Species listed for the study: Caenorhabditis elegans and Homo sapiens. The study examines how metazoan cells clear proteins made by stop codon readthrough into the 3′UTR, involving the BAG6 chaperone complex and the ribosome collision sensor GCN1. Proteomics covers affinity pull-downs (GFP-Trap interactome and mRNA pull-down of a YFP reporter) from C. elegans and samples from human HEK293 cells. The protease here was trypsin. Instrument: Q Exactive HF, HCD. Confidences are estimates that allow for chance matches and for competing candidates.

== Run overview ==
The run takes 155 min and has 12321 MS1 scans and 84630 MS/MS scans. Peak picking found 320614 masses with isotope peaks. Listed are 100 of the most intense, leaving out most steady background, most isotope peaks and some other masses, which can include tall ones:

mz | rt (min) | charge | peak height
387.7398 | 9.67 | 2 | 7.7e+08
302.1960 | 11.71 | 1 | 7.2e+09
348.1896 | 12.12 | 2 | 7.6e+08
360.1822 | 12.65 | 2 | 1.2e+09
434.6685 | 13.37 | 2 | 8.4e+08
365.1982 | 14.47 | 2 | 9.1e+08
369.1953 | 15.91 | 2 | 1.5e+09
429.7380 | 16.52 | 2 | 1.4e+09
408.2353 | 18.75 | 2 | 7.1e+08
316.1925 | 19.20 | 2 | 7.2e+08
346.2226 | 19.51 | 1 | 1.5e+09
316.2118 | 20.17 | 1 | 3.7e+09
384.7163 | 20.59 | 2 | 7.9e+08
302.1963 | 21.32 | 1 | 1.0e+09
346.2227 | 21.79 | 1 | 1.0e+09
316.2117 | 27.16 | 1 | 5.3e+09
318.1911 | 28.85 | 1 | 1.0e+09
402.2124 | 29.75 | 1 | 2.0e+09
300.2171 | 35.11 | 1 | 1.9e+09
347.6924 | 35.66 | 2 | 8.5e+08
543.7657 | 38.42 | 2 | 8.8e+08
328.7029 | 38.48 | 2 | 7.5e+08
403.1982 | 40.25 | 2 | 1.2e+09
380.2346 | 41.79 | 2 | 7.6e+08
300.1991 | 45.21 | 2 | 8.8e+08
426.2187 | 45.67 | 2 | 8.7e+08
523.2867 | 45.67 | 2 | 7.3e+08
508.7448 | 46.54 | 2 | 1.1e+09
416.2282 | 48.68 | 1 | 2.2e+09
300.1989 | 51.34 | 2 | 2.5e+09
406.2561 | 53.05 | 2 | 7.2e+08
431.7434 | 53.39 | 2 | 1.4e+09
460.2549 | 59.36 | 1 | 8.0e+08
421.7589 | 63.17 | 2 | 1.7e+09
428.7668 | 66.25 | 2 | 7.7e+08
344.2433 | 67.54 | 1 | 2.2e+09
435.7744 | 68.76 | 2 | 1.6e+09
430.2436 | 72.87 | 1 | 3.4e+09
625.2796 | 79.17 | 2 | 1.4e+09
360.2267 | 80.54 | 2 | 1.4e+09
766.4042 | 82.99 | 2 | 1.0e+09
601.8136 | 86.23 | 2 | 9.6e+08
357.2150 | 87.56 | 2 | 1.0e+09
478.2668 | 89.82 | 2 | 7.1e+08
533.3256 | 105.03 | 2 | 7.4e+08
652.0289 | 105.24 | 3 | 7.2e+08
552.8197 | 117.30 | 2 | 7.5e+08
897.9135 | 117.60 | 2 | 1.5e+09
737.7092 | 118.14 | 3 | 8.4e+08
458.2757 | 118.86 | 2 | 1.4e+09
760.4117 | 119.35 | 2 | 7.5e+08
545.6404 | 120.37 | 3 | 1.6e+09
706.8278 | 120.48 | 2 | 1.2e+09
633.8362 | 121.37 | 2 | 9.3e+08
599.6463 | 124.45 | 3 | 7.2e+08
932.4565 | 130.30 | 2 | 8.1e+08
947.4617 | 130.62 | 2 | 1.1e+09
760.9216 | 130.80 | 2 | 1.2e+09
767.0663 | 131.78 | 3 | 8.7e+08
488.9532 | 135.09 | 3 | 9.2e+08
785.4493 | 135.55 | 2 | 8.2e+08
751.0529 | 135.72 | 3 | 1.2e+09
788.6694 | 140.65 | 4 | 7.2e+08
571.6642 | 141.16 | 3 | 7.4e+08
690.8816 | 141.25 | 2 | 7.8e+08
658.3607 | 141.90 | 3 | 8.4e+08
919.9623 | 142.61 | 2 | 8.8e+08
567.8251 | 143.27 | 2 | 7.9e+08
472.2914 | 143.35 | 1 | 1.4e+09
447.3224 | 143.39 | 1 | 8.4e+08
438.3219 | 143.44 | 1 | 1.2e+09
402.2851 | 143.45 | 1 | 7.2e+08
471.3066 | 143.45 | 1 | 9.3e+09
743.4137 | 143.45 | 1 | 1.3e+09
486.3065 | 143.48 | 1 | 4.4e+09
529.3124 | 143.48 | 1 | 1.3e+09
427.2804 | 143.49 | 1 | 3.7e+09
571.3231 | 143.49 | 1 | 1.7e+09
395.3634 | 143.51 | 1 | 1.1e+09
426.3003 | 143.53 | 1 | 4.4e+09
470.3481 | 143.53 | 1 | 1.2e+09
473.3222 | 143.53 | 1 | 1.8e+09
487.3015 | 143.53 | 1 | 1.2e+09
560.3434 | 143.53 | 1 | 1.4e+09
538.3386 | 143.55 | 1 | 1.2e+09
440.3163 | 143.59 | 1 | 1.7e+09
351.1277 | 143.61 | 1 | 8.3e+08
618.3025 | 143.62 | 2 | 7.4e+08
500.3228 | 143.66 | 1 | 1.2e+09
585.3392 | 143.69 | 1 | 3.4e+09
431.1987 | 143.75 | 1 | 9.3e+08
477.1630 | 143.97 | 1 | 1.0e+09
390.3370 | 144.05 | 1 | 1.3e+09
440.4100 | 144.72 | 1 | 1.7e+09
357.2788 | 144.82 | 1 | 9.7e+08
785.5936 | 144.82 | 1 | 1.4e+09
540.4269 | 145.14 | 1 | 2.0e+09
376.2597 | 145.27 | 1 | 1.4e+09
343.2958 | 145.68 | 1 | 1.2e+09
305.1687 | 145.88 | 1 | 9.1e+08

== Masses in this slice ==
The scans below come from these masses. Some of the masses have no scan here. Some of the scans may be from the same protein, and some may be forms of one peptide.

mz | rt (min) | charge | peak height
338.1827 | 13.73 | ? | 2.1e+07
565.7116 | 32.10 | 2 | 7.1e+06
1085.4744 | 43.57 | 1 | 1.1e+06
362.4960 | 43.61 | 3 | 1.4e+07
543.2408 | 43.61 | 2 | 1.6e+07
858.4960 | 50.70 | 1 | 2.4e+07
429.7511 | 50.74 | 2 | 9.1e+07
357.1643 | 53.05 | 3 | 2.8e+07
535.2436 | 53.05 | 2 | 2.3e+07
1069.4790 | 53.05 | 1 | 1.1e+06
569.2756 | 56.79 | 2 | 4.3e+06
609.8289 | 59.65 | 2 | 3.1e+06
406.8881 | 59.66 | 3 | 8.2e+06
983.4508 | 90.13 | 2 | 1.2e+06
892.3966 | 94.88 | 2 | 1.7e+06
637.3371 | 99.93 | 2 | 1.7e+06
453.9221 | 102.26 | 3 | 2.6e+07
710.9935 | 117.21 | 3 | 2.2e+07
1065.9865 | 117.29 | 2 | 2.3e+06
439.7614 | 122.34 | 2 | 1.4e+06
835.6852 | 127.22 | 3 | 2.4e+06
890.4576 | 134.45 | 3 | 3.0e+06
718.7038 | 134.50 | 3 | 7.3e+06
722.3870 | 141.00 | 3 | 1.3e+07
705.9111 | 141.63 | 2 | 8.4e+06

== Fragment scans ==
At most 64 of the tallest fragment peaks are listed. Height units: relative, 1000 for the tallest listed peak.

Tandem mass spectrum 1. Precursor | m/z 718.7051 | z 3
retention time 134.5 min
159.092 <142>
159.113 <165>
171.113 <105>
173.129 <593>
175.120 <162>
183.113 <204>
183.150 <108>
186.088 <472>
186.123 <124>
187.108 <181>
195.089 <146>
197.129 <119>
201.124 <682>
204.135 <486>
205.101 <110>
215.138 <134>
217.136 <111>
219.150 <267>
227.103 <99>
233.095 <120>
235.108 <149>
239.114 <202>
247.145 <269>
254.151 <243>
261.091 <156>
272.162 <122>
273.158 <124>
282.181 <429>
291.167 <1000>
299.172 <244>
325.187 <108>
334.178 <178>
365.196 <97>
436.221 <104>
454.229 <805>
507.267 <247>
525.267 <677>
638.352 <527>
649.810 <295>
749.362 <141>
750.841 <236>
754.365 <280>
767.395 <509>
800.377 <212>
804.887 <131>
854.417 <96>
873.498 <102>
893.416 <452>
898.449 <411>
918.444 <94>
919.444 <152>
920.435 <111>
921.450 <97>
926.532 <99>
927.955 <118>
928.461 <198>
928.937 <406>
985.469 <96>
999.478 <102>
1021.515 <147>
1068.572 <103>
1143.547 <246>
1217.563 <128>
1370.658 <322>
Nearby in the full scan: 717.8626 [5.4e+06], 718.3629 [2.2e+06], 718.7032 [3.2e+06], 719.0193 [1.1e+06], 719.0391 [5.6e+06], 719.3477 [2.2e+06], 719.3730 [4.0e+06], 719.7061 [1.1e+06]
Ranked matches:
  LSVFVTHGGLGSTMELAYSGK, 0.99
From: glucuronosyltransferase (ugt-29, H2L0C9)
Peak assignments:
204.135  y2
291.167  y3
454.229  y4
525.267  y5
638.352  y6
767.395  y7
999.478  y9
1143.547  y11
1370.658  y14
754.365  y15 2+
804.887  y16 2+
854.417  y17 2+
927.955  y18 2+
201.124  b2
186.123  y2-H2O
187.108  y2-NH3
273.158  y3-H2O
436.221  y4-H2O
919.444  y18-NH3 2+
183.113  b2-H2O
282.181  b3-H2O
173.129  a2
171.113  internal GL
195.089  internal HG
205.101  internal TM-CO
219.150  internal VF-CO
233.095  internal TM
235.108  internal AY
239.114  internal TH
247.145  internal VF
261.091  internal ME
334.178  internal SVF
365.196  internal HGGL
928.461  y18 2+ isotope

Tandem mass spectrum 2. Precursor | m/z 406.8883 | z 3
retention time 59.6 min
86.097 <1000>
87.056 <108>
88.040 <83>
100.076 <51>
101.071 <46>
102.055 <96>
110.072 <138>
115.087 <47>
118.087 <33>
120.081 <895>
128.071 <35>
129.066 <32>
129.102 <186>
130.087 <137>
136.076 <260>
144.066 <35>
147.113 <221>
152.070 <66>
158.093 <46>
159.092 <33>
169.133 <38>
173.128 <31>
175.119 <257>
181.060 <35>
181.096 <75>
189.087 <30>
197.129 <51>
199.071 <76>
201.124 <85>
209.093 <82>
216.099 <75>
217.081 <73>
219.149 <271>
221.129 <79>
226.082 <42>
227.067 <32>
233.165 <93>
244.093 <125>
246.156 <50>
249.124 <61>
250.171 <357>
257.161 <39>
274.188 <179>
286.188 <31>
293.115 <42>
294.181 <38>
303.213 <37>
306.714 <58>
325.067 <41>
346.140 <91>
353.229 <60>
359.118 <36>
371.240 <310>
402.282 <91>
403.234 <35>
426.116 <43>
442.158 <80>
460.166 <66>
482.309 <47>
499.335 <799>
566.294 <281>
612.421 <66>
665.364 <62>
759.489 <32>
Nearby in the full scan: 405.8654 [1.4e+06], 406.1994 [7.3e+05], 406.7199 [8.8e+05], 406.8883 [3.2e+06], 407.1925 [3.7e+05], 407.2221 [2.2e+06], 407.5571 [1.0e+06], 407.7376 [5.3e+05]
Ranked matches:
  NEDTFIPVRK, 0.99
From: Ig-like domain-containing protein (wrk-1, Q5WRR1)
Peak assignments:
147.113  y1
303.213  y2
402.282  y3
499.335  y4
250.171  y4 2+
612.421  y5
306.714  y5 2+
759.489  y6
244.093  b2
359.118  b3
460.166  b4
129.102  y1-H2O
130.087  y1-NH3
286.188  y2-NH3
482.309  y4-NH3
226.082  b2-H2O
227.067  b2-NH3
442.158  b4-H2O
87.056  a1
216.099  a2
169.133  internal PV-CO
189.087  internal DT-CO
197.129  internal PV
199.071  internal DT-H2O
217.081  internal DT
221.129  internal TF-CO
249.124  internal TF
353.229  internal PVR
86.097  imm L/I
88.040  imm D
102.055  imm E
120.081  imm F

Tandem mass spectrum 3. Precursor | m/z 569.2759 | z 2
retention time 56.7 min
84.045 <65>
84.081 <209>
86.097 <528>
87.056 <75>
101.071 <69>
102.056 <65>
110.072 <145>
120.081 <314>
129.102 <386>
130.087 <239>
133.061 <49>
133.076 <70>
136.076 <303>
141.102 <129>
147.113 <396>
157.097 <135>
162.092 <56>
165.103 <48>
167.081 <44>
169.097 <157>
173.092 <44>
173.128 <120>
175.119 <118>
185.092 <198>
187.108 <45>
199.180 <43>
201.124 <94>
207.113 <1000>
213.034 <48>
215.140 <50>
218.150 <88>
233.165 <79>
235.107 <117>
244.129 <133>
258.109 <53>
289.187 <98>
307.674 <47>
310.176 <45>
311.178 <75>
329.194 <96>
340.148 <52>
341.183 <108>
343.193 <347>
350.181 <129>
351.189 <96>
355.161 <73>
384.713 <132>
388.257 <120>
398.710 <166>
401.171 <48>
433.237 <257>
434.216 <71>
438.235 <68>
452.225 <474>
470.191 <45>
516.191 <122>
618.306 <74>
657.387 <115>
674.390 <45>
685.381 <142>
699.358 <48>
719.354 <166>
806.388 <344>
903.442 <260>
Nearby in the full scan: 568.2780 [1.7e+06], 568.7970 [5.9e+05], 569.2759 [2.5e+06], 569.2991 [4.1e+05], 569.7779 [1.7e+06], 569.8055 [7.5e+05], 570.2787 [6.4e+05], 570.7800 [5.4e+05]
Ranked matches:
  SFPSTDDVAAK, 0.99
From: Succinate dehydrogenase [ubiquinone] iron-sulfur subunit, mitochondrial (sdhb-1, Q09545)
Peak assignments:
147.113  y1
218.150  y2
289.187  y3
388.257  y4
618.306  y6
719.354  y7
806.388  y8
903.442  y9
452.225  y9 2+
235.107  b2
129.102  y1-H2O
130.087  y1-NH3
201.124  y2-NH3
207.113  a2
516.191  internal PSTDD
84.081  imm K-NH3
120.081  imm F

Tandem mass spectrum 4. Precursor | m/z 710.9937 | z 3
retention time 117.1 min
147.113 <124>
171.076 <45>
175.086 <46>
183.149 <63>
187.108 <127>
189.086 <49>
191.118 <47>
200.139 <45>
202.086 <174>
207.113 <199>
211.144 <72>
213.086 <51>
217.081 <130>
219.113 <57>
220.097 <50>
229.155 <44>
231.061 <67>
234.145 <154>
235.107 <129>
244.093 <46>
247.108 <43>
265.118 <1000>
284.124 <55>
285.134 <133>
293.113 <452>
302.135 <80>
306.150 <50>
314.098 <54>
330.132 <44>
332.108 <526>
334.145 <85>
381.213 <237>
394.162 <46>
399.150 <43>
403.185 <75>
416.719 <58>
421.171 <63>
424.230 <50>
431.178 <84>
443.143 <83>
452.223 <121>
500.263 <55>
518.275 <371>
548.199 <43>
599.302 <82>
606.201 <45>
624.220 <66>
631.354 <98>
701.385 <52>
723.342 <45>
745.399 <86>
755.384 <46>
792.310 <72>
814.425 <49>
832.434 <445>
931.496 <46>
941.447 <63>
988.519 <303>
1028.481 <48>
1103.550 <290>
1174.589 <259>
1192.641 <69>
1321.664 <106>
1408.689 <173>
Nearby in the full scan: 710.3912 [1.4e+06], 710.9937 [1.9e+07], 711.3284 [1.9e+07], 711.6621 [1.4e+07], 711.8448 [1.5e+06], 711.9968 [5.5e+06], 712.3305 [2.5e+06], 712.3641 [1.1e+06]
Ranked matches:
  YETDDVSFADGVSNIHFSK, 0.99
From: glucuronosyltransferase (ugt-29, H2L0C9)
Peak assignments:
147.113  y1
234.145  y2
381.213  y3
518.275  y4
631.354  y5
745.399  y6
832.434  y7
416.719  y7 2+
931.496  y8
988.519  y9
1103.550  y10
1174.589  y11
1321.664  y12
1408.689  y13
293.113  b2
394.162  b3
624.220  b5
500.263  y4-H2O
814.425  y7-H2O
606.201  b5-H2O
792.310  b7-H2O
265.118  a2
187.108  internal VS
189.086  internal TD-CO
191.118  internal FA-CO
207.113  internal SF-CO
217.081  internal TD
219.113  internal FA
231.061  internal DD
235.107  internal SF
244.093  internal ADG
284.124  internal DVS-H2O
285.134  internal HF
302.135  internal DVS
314.098  internal TDD-H2O
330.132  internal DDV
332.108  internal TDD
421.171  internal SFAD
431.178  internal TDDV
452.223  internal SNIH

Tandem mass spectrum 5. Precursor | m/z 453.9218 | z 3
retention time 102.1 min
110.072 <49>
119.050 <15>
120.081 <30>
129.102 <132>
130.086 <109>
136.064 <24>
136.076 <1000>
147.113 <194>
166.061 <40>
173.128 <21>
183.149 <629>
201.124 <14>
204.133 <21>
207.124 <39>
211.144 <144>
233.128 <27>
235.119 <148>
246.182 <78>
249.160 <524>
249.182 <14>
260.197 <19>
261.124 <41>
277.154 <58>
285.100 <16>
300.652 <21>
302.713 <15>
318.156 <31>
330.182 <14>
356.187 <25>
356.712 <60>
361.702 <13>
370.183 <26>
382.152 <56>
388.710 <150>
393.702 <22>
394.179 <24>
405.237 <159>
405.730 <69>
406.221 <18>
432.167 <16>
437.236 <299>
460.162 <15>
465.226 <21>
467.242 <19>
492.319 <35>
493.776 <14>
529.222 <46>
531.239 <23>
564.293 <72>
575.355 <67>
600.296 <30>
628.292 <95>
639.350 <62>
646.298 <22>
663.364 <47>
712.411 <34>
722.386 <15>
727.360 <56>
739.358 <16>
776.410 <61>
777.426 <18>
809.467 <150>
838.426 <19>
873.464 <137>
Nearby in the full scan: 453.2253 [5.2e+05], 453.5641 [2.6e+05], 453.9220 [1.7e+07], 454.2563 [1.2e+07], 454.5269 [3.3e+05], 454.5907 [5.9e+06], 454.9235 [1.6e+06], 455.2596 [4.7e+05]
Ranked matches:
  IYPLPHM(+15.99)FVVK, 0.99
From: Succinate dehydrogenase [ubiquinone] iron-sulfur subunit, mitochondrial (sdhb-1, Q09545)
Peak assignments:
147.113  y1
246.182  y2
173.128  y3 2+
492.319  y4
639.350  y5
776.410  y6
388.710  y6 2+
873.464  y7
437.236  y7 2+
493.776  y8 2+
277.154  b2
129.102  y1-H2O
130.086  y1-NH3
575.355  y5-CH4SO
712.411  y6-CH4SO
356.712  y6-CH4SO 2+
809.467  y7-CH4SO
405.237  y7-CH4SO 2+
249.160  a2
183.149  internal PL-CO
207.124  internal PH-CO
211.144  internal PL
233.128  internal YP-CO
235.119  internal PH
261.124  internal YP
285.100  internal HM(+15.99)
382.152  internal PHM(+15.99)
394.179  internal M(+15.99)FV
432.167  internal HM(+15.99)F
529.222  internal PHM(+15.99)F
531.239  internal HM(+15.99)FV
628.292  internal PHM(+15.99)FV
727.360  internal PHM(+15.99)FVV
739.358  internal PLPHM(+15.99)F
110.072  imm H
120.081  imm F
136.076  imm Y

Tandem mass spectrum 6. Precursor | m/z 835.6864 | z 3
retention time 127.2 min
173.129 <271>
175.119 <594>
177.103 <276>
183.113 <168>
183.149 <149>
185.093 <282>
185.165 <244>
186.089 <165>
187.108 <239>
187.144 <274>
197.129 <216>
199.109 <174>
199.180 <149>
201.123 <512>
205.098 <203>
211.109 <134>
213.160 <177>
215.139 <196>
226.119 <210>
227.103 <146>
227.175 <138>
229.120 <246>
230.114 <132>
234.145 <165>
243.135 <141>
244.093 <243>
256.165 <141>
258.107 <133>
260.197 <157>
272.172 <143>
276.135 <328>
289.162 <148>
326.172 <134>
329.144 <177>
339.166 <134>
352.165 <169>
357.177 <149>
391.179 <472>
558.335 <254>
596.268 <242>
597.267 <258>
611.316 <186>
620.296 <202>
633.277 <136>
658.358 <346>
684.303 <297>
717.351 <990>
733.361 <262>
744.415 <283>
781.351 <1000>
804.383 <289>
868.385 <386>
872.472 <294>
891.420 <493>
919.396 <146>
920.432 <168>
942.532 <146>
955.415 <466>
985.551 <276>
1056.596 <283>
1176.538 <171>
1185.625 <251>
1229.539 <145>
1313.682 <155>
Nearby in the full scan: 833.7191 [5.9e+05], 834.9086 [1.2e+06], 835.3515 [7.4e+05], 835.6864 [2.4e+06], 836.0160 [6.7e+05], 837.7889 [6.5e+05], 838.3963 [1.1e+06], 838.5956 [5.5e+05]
Ranked matches:
  GFFQDTGFSSSDSWSSPSTSSM(+15.99)R selected as M+1, 0.90
From: Store-operated calcium entry-associated regulatory factor (CELE_T06D8.9, Q22254)
Peak assignments:
175.119  y1
597.267  y5
684.303  y6
781.351  y7
391.179  y7 2+
868.385  y8
955.415  y9
205.098  b2
352.165  b3
620.296  y6-CH4SO
717.351  y7-CH4SO
804.383  y8-CH4SO
891.420  y9-CH4SO
177.103  a2

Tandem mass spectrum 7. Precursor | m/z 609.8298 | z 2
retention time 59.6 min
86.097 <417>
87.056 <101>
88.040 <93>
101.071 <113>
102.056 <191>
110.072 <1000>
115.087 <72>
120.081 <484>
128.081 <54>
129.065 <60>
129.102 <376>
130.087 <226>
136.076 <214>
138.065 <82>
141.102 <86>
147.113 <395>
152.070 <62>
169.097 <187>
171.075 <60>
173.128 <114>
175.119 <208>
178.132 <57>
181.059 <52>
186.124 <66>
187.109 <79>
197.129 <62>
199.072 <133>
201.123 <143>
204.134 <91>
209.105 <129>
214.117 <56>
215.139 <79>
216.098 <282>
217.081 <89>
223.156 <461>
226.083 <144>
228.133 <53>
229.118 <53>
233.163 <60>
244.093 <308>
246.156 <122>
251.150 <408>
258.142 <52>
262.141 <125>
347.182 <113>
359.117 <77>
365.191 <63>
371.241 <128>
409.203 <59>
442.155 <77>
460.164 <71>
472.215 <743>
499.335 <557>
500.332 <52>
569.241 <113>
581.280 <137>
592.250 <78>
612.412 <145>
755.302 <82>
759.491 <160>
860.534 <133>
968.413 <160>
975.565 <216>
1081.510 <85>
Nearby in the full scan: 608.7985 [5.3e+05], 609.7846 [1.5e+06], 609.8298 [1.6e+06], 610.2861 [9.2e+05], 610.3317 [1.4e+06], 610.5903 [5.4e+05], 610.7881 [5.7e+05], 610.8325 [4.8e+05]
The same neutral mass as scan 2, in a different charge state and at about the same time. Recurring here: that scan's b2, b3, b4, y1, y4, y5 and y6.
Ranked matches:
  NEDTFIPVRK, 0.99
From: Ig-like domain-containing protein (wrk-1, Q5WRR1)
Peak assignments:
147.113  y1
499.335  y4
612.412  y5
759.491  y6
860.534  y7
975.565  y8
244.093  b2
359.117  b3
460.164  b4
129.102  y1-H2O
130.087  y1-NH3
226.083  b2-H2O
442.155  b4-H2O
87.056  a1
216.098  a2
86.097  imm L/I
88.040  imm D
102.056  imm E
120.081  imm F
Another precursor seems to contribute: HLNVADC(+57.02)FDK, 2+, precursor 609.78. Ions: b2 251.150, y2 262.141, b3 365.191, y4 569.241, y6 755.302, y8 968.413

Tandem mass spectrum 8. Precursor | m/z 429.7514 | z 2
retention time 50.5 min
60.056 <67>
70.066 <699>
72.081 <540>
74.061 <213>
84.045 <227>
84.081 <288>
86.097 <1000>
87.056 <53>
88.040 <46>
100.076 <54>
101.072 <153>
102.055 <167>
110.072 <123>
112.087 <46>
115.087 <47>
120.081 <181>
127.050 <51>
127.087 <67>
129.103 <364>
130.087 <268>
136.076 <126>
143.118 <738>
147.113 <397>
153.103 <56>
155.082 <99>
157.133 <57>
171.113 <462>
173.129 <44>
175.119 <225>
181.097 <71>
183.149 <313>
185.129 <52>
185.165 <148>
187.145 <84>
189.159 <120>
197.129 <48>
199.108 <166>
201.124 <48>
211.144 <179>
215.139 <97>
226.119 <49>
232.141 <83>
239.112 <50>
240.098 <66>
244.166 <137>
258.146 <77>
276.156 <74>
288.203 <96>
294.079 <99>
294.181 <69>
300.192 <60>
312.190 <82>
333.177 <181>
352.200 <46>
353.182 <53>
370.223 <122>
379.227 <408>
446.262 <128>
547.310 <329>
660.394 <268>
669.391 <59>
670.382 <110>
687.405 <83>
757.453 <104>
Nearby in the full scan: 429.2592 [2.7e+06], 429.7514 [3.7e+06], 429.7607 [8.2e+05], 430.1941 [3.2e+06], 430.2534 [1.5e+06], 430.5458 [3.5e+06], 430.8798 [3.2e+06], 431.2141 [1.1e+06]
Ranked matches:
  TPLTLGEK, 0.98
From: Succinate dehydrogenase [ubiquinone] iron-sulfur subunit, mitochondrial (sdhb-1, Q09545) (or a close relative)
Peak assignments:
147.113  y1
276.156  y2
333.177  y3
446.262  y4
547.310  y5
660.394  y6
757.453  y7
379.227  y7 2+
199.108  b2
312.190  b3
129.103  y1-H2O
130.087  y1-NH3
258.146  y2-H2O
370.223  y7-H2O 2+
181.097  b2-H2O
294.181  b3-H2O
74.061  a1
171.113  a2
183.149  internal PL-CO
187.145  internal LT-CO
197.129  internal LT-H2O
211.144  internal PL
215.139  internal LT
70.066  imm P
84.045  imm E-H2O
84.081  imm K-NH3
86.097  imm L/I
102.055  imm E

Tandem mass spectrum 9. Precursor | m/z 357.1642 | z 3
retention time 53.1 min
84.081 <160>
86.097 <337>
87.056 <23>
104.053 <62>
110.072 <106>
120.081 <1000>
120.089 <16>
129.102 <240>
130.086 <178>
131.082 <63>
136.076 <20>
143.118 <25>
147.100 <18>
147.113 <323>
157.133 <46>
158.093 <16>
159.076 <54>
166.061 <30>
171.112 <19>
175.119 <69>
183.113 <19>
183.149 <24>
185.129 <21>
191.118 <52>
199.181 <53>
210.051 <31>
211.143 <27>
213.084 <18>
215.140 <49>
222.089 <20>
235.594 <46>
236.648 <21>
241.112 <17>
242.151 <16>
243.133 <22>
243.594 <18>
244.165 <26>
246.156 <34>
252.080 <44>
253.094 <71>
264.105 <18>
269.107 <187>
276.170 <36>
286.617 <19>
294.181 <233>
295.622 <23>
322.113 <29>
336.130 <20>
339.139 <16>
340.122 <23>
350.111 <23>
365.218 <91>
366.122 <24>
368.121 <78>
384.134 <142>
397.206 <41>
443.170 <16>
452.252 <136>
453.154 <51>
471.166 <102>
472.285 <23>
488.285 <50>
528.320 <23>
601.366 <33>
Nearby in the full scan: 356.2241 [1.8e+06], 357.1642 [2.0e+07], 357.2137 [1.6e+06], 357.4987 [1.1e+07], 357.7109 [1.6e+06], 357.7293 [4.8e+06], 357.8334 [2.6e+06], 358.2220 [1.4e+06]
Ranked matches:
  MHDSFSAFK, 0.99
From: Succinate dehydrogenase [ubiquinone] iron-sulfur subunit, mitochondrial (sdhb-1, Q09545)
Peak assignments:
147.113  y1
294.181  y2
365.218  y3
183.113  y3 2+
452.252  y4
269.107  b2
384.134  b3
471.166  b4
129.102  y1-H2O
130.086  y1-NH3
276.170  y2-H2O
366.122  b3-H2O
453.154  b4-H2O
241.112  a2
443.170  a4
131.082  internal SA-CO
159.076  internal SA
253.094  internal HD
84.081  imm K-NH3
104.053  imm M
110.072  imm H
120.081  imm F

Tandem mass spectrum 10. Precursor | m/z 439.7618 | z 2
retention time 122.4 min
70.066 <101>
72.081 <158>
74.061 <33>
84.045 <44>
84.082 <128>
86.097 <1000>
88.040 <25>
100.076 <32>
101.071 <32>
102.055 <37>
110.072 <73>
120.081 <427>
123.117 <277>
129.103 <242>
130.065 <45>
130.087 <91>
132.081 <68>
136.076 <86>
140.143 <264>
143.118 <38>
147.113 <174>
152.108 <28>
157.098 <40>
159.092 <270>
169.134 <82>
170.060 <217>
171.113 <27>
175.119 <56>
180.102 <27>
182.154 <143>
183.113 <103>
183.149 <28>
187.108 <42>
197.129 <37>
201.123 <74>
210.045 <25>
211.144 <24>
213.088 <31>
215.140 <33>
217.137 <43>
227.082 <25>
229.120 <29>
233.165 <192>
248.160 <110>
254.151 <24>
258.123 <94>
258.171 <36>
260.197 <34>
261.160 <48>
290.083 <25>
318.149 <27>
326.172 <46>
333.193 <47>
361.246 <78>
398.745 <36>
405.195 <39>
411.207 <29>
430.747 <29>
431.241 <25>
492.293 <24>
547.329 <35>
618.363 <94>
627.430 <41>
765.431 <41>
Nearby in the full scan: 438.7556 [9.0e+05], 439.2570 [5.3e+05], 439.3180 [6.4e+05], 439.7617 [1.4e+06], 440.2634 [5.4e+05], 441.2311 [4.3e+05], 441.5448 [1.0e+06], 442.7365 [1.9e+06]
Ranked matches:
  LFAWLTK, 0.99
From: WDHD1/CFT4 second beta-propeller domain-containing protein (ctf-4, Q19520)
Peak assignments:
147.113  y1
248.160  y2
361.246  y3
547.329  y4
618.363  y5
765.431  y6
261.160  b2
129.103  y1-H2O
130.087  y1-NH3
233.165  a2
197.129  internal LT-H2O
215.140  internal LT
258.123  internal AW
405.195  internal FAW
74.061  imm T
84.082  imm K-NH3
86.097  imm L/I
120.081  imm F
159.092  imm W

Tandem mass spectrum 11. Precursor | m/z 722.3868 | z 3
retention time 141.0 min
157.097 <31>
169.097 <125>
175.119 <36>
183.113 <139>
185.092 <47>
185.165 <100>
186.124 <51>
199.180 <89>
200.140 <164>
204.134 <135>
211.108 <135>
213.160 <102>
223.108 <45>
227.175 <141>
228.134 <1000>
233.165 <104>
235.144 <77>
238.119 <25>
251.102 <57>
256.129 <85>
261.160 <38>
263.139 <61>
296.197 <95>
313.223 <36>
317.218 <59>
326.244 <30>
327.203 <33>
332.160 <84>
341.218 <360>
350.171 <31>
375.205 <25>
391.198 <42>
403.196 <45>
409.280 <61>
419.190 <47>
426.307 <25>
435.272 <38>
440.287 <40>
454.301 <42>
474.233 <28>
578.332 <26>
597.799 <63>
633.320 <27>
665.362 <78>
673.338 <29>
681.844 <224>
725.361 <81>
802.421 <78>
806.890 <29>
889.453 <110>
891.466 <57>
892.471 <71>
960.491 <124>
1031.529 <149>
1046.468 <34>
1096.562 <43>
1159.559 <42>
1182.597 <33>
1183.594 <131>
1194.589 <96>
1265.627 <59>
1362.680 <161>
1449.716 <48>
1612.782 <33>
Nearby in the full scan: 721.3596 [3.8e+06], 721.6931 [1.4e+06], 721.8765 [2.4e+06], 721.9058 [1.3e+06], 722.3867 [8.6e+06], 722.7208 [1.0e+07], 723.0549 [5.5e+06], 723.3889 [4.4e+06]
Ranked matches:
  LNILVYSPAYAASHSNFLGK, 0.99
From: glucuronosyltransferase (ugt-29, H2L0C9)
Peak assignments:
204.134  y2
317.218  y3
578.332  y5
665.362  y6
802.421  y7
889.453  y8
960.491  y9
1031.529  y10
1194.589  y11
597.799  y11 2+
1265.627  y12
633.320  y12 2+
1362.680  y13
681.844  y13 2+
1449.716  y14
725.361  y14 2+
1612.782  y15
806.890  y15 2+
228.134  b2
341.218  b3
454.301  b4
186.124  y2-H2O
211.108  b2-NH3
200.140  a2
313.223  a3
426.307  a4
157.097  internal SP-CO
169.097  internal PA
185.092  internal SP
185.165  internal LV-CO
199.180  internal IL-CO
213.160  internal LV
223.108  internal YS-CO
227.175  internal IL
233.165  internal FL-CO
235.144  internal VY-CO
238.119  internal SPA-H2O
251.102  internal YS
256.129  internal SPA
261.160  internal FL
263.139  internal VY
326.244  internal ILV
332.160  internal PAY
350.171  internal VYS
375.205  internal NFL
403.196  internal PAYA
419.190  internal YSPA
440.287  internal NILV
474.233  internal PAYAA

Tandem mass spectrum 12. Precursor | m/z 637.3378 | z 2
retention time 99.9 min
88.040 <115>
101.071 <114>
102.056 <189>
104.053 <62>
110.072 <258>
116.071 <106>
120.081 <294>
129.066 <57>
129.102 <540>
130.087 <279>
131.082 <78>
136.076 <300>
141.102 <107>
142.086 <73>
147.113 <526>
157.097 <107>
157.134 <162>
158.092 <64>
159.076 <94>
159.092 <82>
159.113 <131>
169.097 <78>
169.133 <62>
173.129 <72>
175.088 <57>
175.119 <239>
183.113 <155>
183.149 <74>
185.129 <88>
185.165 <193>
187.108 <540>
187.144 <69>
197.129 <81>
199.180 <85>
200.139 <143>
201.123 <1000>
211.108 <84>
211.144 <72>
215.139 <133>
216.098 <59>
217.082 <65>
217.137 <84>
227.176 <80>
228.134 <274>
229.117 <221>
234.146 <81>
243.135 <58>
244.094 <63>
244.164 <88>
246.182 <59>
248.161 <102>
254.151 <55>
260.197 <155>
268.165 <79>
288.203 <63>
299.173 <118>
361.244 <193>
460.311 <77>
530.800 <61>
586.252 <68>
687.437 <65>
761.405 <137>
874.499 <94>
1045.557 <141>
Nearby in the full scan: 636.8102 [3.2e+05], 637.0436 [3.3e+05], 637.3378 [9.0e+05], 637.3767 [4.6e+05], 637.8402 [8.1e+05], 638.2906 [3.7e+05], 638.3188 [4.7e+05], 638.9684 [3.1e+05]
Ranked matches:
  DLDNENLVTLK, 0.99
From: E3 ubiquitin-protein ligase ari-1.1 (ari-1.1, O01965)
Peak assignments:
147.113  y1
260.197  y2
361.244  y3
460.311  y4
687.437  y6
1045.557  y9
229.117  b2
129.102  y1-H2O
130.087  y1-NH3
211.108  b2-H2O
88.040  a1
201.123  a2
102.056  imm E

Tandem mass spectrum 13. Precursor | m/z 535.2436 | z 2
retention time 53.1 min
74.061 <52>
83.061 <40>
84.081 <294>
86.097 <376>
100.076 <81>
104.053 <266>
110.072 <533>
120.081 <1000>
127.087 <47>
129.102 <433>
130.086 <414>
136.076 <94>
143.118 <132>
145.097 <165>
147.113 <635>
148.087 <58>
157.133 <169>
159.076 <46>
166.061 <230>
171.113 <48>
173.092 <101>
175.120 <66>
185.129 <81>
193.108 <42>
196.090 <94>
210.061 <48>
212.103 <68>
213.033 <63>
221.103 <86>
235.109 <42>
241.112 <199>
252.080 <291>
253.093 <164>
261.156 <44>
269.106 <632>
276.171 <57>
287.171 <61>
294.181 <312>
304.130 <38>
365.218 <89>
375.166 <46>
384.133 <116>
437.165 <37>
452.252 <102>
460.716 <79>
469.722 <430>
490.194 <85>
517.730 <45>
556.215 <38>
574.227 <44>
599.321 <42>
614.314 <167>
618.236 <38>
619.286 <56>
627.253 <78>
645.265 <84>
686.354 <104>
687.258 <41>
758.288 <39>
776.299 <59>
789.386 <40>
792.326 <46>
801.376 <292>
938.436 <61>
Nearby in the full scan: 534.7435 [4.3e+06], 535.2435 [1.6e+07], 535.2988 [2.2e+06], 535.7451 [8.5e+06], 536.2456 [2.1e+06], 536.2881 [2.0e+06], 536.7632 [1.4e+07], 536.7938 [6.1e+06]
The same neutral mass as scan 9, at another charge and at about the same time. The peaks in common include scan 9's b2, b3, y1, y2, y3 and y4.
Ranked matches:
  MHDSFSAFK, 0.99
From: Succinate dehydrogenase [ubiquinone] iron-sulfur subunit, mitochondrial (sdhb-1, Q09545)
Peak assignments:
147.113  y1
294.181  y2
365.218  y3
452.252  y4
599.321  y5
686.354  y6
801.376  y7
938.436  y8
469.722  y8 2+
269.106  b2
384.133  b3
618.236  b5
776.299  b7
129.102  y1-H2O
130.086  y1-NH3
276.171  y2-H2O
460.716  y8-H2O 2+
687.258  b6-H2O
758.288  b7-H2O
241.112  a2
159.076  internal SA
235.109  internal SF
253.093  internal HD
437.165  internal DSFS
84.081  imm K-NH3
104.053  imm M
110.072  imm H
120.081  imm F

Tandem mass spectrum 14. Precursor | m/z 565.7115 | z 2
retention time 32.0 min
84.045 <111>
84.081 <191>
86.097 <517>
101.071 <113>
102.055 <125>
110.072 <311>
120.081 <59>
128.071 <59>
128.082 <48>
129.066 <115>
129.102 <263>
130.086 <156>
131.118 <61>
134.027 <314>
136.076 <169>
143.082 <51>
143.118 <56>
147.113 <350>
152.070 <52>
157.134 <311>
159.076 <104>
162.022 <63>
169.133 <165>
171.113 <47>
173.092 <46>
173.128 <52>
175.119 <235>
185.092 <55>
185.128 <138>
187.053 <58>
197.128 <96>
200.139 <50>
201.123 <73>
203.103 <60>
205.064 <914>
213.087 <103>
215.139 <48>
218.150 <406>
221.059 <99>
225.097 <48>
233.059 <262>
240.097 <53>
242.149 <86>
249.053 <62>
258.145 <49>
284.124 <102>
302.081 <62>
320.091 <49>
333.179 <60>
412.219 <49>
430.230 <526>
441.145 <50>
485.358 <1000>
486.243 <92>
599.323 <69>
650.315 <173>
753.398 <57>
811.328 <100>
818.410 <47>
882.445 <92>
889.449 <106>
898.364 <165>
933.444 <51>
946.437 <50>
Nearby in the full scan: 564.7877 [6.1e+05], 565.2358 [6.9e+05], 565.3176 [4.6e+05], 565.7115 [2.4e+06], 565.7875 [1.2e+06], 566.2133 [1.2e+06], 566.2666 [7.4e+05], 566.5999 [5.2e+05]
Ranked matches: unassigned

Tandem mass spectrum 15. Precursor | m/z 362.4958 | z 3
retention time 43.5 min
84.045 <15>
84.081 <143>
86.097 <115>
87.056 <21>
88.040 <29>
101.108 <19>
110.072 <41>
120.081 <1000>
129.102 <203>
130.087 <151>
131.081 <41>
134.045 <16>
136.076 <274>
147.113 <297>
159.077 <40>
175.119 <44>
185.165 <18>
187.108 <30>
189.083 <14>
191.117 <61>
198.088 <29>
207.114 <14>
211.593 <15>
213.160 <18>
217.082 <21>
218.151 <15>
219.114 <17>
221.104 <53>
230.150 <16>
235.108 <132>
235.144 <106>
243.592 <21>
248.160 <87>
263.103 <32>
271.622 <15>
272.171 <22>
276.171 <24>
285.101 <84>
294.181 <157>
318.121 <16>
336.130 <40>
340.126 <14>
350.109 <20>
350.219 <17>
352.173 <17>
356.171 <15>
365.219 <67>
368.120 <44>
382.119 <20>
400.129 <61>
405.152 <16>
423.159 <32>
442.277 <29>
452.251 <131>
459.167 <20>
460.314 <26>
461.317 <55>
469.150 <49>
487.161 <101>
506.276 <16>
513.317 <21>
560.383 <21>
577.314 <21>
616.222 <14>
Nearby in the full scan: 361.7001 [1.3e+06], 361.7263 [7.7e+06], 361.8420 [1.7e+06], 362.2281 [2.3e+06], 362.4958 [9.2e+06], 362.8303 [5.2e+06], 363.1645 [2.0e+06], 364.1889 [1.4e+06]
Relative to scan 13, this peptide measures about 15.99 Da heavier. The peaks in common include that scan's y1, y2, y3 and y4. Shifted by that mass: scan 13's b2 to 285.101, b3 to 400.129.
Ranked matches:
  M(+15.99)HDSFSAFK, 0.99
From: Succinate dehydrogenase [ubiquinone] iron-sulfur subunit, mitochondrial (sdhb-1, Q09545)
Peak assignments:
147.113  y1
294.181  y2
365.219  y3
452.251  y4
285.101  b2
400.129  b3
487.161  b4
129.102  y1-H2O
130.087  y1-NH3
276.171  y2-H2O
221.104  b2-CH4SO
336.130  b3-CH4SO
382.119  b3-H2O
423.159  b4-CH4SO
469.150  b4-H2O
616.222  b5-H2O
459.167  a4
131.081  internal SA-CO
159.077  internal SA
191.117  internal AF-CO
207.114  internal SF-CO
219.114  internal AF
235.108  internal SF
340.126  internal HDS
84.081  imm K-NH3
88.040  imm D
101.108  imm K
110.072  imm H
120.081  imm F

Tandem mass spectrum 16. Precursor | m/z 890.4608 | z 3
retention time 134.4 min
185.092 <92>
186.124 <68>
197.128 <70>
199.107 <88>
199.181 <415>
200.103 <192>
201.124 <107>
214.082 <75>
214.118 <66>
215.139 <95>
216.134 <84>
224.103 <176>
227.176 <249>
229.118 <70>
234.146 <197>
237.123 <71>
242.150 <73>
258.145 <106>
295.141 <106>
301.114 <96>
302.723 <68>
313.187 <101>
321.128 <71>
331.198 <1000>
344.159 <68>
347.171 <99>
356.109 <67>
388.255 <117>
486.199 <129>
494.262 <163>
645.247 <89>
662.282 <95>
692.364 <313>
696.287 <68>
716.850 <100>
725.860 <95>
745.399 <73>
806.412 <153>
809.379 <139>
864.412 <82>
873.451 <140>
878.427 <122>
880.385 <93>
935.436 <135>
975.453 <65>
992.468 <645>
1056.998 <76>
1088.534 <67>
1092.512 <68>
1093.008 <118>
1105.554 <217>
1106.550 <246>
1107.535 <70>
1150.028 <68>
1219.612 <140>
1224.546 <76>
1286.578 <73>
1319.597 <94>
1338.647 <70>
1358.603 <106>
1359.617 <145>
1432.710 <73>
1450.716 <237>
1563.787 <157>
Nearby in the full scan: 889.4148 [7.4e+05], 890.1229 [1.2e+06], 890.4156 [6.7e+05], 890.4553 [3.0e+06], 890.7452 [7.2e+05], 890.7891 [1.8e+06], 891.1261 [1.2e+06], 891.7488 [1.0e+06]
Ranked matches:
  LLENDSHPSLLSSGLLGENPTYPSK selected as M+1, 0.99
From: Ryanodine receptor (unc-68, A0A2C9C3E8)
Peak assignments:
234.146  y2
331.198  y3
494.262  y4
692.364  y6
806.412  y7
935.436  y8
992.468  y9
1105.554  y10
227.176  b2
809.379  b7
1106.550  b10
1450.716  b14
725.860  b14 2+
1563.787  b15
216.134  y2-H2O
313.187  y3-H2O
873.451  y17-NH3 2+
975.453  b9-H2O
1088.534  b10-H2O
1432.710  b14-H2O
716.850  b14-H2O 2+
199.181  a2
185.092  internal PS
199.107  internal PT
201.124  internal SL
258.145  internal SGL
301.114  internal GEN

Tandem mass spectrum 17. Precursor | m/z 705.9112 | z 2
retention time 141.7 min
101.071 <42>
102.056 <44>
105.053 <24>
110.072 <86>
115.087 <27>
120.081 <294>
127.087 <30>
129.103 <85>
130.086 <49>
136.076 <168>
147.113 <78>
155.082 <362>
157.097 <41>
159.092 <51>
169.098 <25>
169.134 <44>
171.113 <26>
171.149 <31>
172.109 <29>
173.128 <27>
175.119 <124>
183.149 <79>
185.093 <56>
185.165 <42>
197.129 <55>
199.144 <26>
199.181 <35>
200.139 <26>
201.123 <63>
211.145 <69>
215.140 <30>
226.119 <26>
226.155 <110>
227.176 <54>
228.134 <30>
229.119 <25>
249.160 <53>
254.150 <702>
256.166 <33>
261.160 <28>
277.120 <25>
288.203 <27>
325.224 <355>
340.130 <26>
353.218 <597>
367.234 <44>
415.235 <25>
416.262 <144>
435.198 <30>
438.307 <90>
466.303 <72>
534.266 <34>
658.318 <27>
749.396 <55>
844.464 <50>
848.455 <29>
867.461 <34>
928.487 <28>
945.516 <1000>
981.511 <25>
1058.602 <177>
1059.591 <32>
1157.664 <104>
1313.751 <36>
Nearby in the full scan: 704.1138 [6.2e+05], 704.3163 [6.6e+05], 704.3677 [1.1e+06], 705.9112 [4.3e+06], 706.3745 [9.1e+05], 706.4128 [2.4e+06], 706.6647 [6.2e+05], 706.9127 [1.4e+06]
Ranked matches:
  PGVVIPVFADQIR, 0.99
From: a variant or close relative of glucuronosyltransferase (ugt-29, H2L0C9)
Peak assignments:
175.119  y1
288.203  y2
416.262  y3
749.396  y6
848.455  y7
945.516  y8
1058.602  y9
1157.664  y10
1313.751  y12
155.082  b2
254.150  b3
353.218  b4
466.303  b5
928.487  y8-NH3
127.087  a2
226.155  a3
325.224  a4
438.307  a5
129.103  internal GV-CO
157.097  internal GV
169.134  internal PV-CO
171.149  internal VV-CO
183.149  internal IP-CO
197.129  internal PV
199.144  internal VV
211.145  internal IP
256.166  internal GVV
415.235  internal PVFA
658.318  internal PVFADQ
101.071  imm Q
120.081  imm F

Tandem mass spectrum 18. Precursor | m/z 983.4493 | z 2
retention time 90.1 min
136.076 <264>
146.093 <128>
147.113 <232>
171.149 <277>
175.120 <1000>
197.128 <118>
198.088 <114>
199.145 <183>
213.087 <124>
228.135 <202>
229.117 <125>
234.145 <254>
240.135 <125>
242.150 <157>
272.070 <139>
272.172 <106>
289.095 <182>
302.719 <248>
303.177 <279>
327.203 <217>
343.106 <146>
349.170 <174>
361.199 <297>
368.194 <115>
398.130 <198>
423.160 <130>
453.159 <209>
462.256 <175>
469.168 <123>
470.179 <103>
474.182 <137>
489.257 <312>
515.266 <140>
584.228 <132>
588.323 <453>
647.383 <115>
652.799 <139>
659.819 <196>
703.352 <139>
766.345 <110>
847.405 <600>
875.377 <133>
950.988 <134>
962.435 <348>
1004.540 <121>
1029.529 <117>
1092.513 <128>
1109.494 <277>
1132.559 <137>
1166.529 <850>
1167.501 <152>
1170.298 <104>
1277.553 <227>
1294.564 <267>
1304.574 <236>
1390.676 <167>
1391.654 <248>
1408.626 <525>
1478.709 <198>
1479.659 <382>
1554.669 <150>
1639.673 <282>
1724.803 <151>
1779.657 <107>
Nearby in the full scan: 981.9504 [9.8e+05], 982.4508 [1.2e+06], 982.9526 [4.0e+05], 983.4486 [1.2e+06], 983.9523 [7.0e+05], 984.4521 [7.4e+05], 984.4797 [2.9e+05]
Ranked matches:
  VVQC(+57.02)ANQGFDGSDVQWR, 0.99
From: Store-operated calcium entry-associated regulatory factor (CELE_T06D8.9, Q22254)
Peak assignments:
175.120  y1
361.199  y2
489.257  y3
588.323  y4
703.352  y5
847.405  y7
962.435  y8
1109.494  y9
1166.529  y10
1294.564  y11
1408.626  y12
1479.659  y13
1639.673  y14
199.145  b2
327.203  b3
1277.553  y11-NH3
875.377  y15-H2O 2+
171.149  a2
228.135  internal VQ
289.095  internal QC(+57.02)

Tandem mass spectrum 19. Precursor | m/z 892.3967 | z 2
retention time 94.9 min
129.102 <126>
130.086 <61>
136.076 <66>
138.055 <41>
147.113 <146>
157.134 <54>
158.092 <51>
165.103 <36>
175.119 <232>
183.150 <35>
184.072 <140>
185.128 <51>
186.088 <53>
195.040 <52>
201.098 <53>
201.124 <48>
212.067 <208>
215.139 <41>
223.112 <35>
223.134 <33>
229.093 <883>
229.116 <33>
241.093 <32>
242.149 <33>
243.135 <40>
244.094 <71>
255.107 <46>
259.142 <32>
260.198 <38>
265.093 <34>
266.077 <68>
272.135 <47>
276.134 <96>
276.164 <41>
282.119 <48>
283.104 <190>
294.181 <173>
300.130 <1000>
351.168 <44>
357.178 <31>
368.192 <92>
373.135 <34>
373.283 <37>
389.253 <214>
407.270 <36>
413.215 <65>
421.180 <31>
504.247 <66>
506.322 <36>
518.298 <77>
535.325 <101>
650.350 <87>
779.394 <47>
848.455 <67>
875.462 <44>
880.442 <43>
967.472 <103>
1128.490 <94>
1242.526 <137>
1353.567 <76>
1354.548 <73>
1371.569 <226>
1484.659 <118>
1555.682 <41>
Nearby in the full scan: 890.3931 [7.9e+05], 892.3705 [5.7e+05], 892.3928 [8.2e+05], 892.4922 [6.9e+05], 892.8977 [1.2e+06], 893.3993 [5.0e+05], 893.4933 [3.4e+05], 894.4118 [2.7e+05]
Ranked matches:
  NNAIEN(+0.98)C(+57.02)STEDQLFK, 0.95
From: DUF19 domain-containing protein (CELE_F54F7.3, Q20790)
Peak assignments:
147.113  y1
294.181  y2
407.270  y3
535.325  y4
650.350  y5
779.394  y6
880.442  y7
967.472  y8
1242.526  y10
1371.569  y11
1484.659  y12
1555.682  y13
229.093  b2
300.130  b3
413.215  b4
129.102  y1-H2O
130.086  y1-NH3
389.253  y3-H2O
518.298  y4-NH3
1353.567  y11-H2O
1354.548  y11-NH3
212.067  b2-NH3
282.119  b3-H2O
283.104  b3-NH3
201.098  a2
272.135  a3
157.134  internal AI-CO
158.092  internal NA-CO
185.128  internal AI
186.088  internal NA
215.139  internal IE-CO
242.149  internal QL
243.135  internal IE
244.094  internal DQ
357.178  internal DQL
373.135  internal EDQ
504.247  internal DQLF

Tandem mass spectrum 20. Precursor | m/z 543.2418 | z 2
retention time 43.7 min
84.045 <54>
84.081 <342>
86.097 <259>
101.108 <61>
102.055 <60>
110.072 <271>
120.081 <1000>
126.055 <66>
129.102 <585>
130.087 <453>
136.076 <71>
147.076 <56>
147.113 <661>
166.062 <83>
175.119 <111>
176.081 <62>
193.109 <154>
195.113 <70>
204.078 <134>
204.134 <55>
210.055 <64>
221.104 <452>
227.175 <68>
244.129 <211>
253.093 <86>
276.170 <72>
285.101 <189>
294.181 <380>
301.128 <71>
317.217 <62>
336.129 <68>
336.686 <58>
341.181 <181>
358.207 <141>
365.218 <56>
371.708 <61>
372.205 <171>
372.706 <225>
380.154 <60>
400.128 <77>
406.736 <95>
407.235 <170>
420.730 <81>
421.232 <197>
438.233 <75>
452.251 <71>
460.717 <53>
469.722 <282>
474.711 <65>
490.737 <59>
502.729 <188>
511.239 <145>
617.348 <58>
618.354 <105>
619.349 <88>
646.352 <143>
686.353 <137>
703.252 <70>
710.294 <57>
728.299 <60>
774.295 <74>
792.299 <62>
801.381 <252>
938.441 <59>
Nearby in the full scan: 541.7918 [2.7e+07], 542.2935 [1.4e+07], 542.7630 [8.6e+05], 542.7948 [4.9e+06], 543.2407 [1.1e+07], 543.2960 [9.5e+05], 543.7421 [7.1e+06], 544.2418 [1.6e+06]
The same neutral mass as scan 15, at another charge and at about the same time. Shared peaks include scan 15's b2, b3, y1, y2, y3 and y4.
Ranked matches:
  M(+15.99)HDSFSAFK, 0.99
From: Succinate dehydrogenase [ubiquinone] iron-sulfur subunit, mitochondrial (sdhb-1, Q09545)
Peak assignments:
147.113  y1
294.181  y2
365.218  y3
452.251  y4
686.353  y6
801.381  y7
938.441  y8
469.722  y8 2+
285.101  b2
400.128  b3
792.299  b7
129.102  y1-H2O
130.087  y1-NH3
276.170  y2-H2O
460.717  y8-H2O 2+
221.104  b2-CH4SO
336.129  b3-CH4SO
703.252  b6-H2O
728.299  b7-CH4SO
774.295  b7-H2O
511.239  prec-CH4SO 2+
253.093  internal HD
84.081  imm K-NH3
101.108  imm K
110.072  imm H
120.081  imm F

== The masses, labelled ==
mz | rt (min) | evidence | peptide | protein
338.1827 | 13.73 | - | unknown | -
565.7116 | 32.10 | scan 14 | unknown | -
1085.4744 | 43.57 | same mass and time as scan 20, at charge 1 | M(+15.99)HDSFSAFK | sdhb-1
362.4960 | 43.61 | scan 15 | M(+15.99)HDSFSAFK | sdhb-1
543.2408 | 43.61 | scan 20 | M(+15.99)HDSFSAFK | sdhb-1
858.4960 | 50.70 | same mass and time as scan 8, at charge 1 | TPLTLGEK | sdhb-1 (or a close relative)
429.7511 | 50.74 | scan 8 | TPLTLGEK | sdhb-1 (or a close relative)
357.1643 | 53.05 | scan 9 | MHDSFSAFK | sdhb-1
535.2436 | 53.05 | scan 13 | MHDSFSAFK | sdhb-1
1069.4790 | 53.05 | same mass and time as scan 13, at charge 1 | MHDSFSAFK | sdhb-1
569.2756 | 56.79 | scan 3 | SFPSTDDVAAK | sdhb-1
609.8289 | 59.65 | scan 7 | NEDTFIPVRK | wrk-1
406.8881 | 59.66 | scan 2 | NEDTFIPVRK | wrk-1
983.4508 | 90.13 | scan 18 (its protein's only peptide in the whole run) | VVQC(+57.02)ANQGFDGSDVQWR | Store-operated calcium entry-associated regulatory factor (Q22254) (rests on one peptide)
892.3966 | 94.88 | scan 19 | NNAIEN(+0.98)C(+57.02)STEDQLFK | DUF19 domain-containing protein (Q20790)
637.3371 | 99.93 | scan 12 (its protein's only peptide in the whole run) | DLDNENLVTLK | ari-1.1 (rests on one peptide)
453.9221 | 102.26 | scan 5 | IYPLPHM(+15.99)FVVK | sdhb-1
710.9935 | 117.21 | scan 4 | YETDDVSFADGVSNIHFSK | ugt-29
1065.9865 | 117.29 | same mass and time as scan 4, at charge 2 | YETDDVSFADGVSNIHFSK | ugt-29
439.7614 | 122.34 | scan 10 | LFAWLTK | ctf-4
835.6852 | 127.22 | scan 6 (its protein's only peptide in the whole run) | GFFQDTGFSSSDSWSSPSTSSM(+15.99)R selected as M+1 | Store-operated calcium entry-associated regulatory factor (Q22254) (rests on one peptide)
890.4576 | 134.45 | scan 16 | LLENDSHPSLLSSGLLGENPTYPSK selected as M+1 | unc-68
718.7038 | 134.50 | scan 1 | LSVFVTHGGLGSTMELAYSGK | ugt-29
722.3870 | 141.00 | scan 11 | LNILVYSPAYAASHSNFLGK | ugt-29
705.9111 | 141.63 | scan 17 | PGVVIPVFADQIR | a variant or close relative of ugt-29

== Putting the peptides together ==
- Scans 1, 4, 11 and 17: 4 peptides of glucuronosyltransferase (ugt-29, H2L0C9) or of its close relatives.
- Scans 3, 5, 8, 9, 13, 15 and 20: 4 peptides of Succinate dehydrogenase [ubiquinone] iron-sulfur subunit, mitochondrial (sdhb-1, Q09545). These scans cover residues 35-45, 141-151, 175-182 and 248-256 of its 298 residues. 1 of the peptides could also come from a close relative.
- Scans 6 and 18: 2 peptides of Store-operated calcium entry-associated regulatory factor (CELE_T06D8.9, Q22254). These scans cover residues 73-89 and 283-305 of its 316 residues.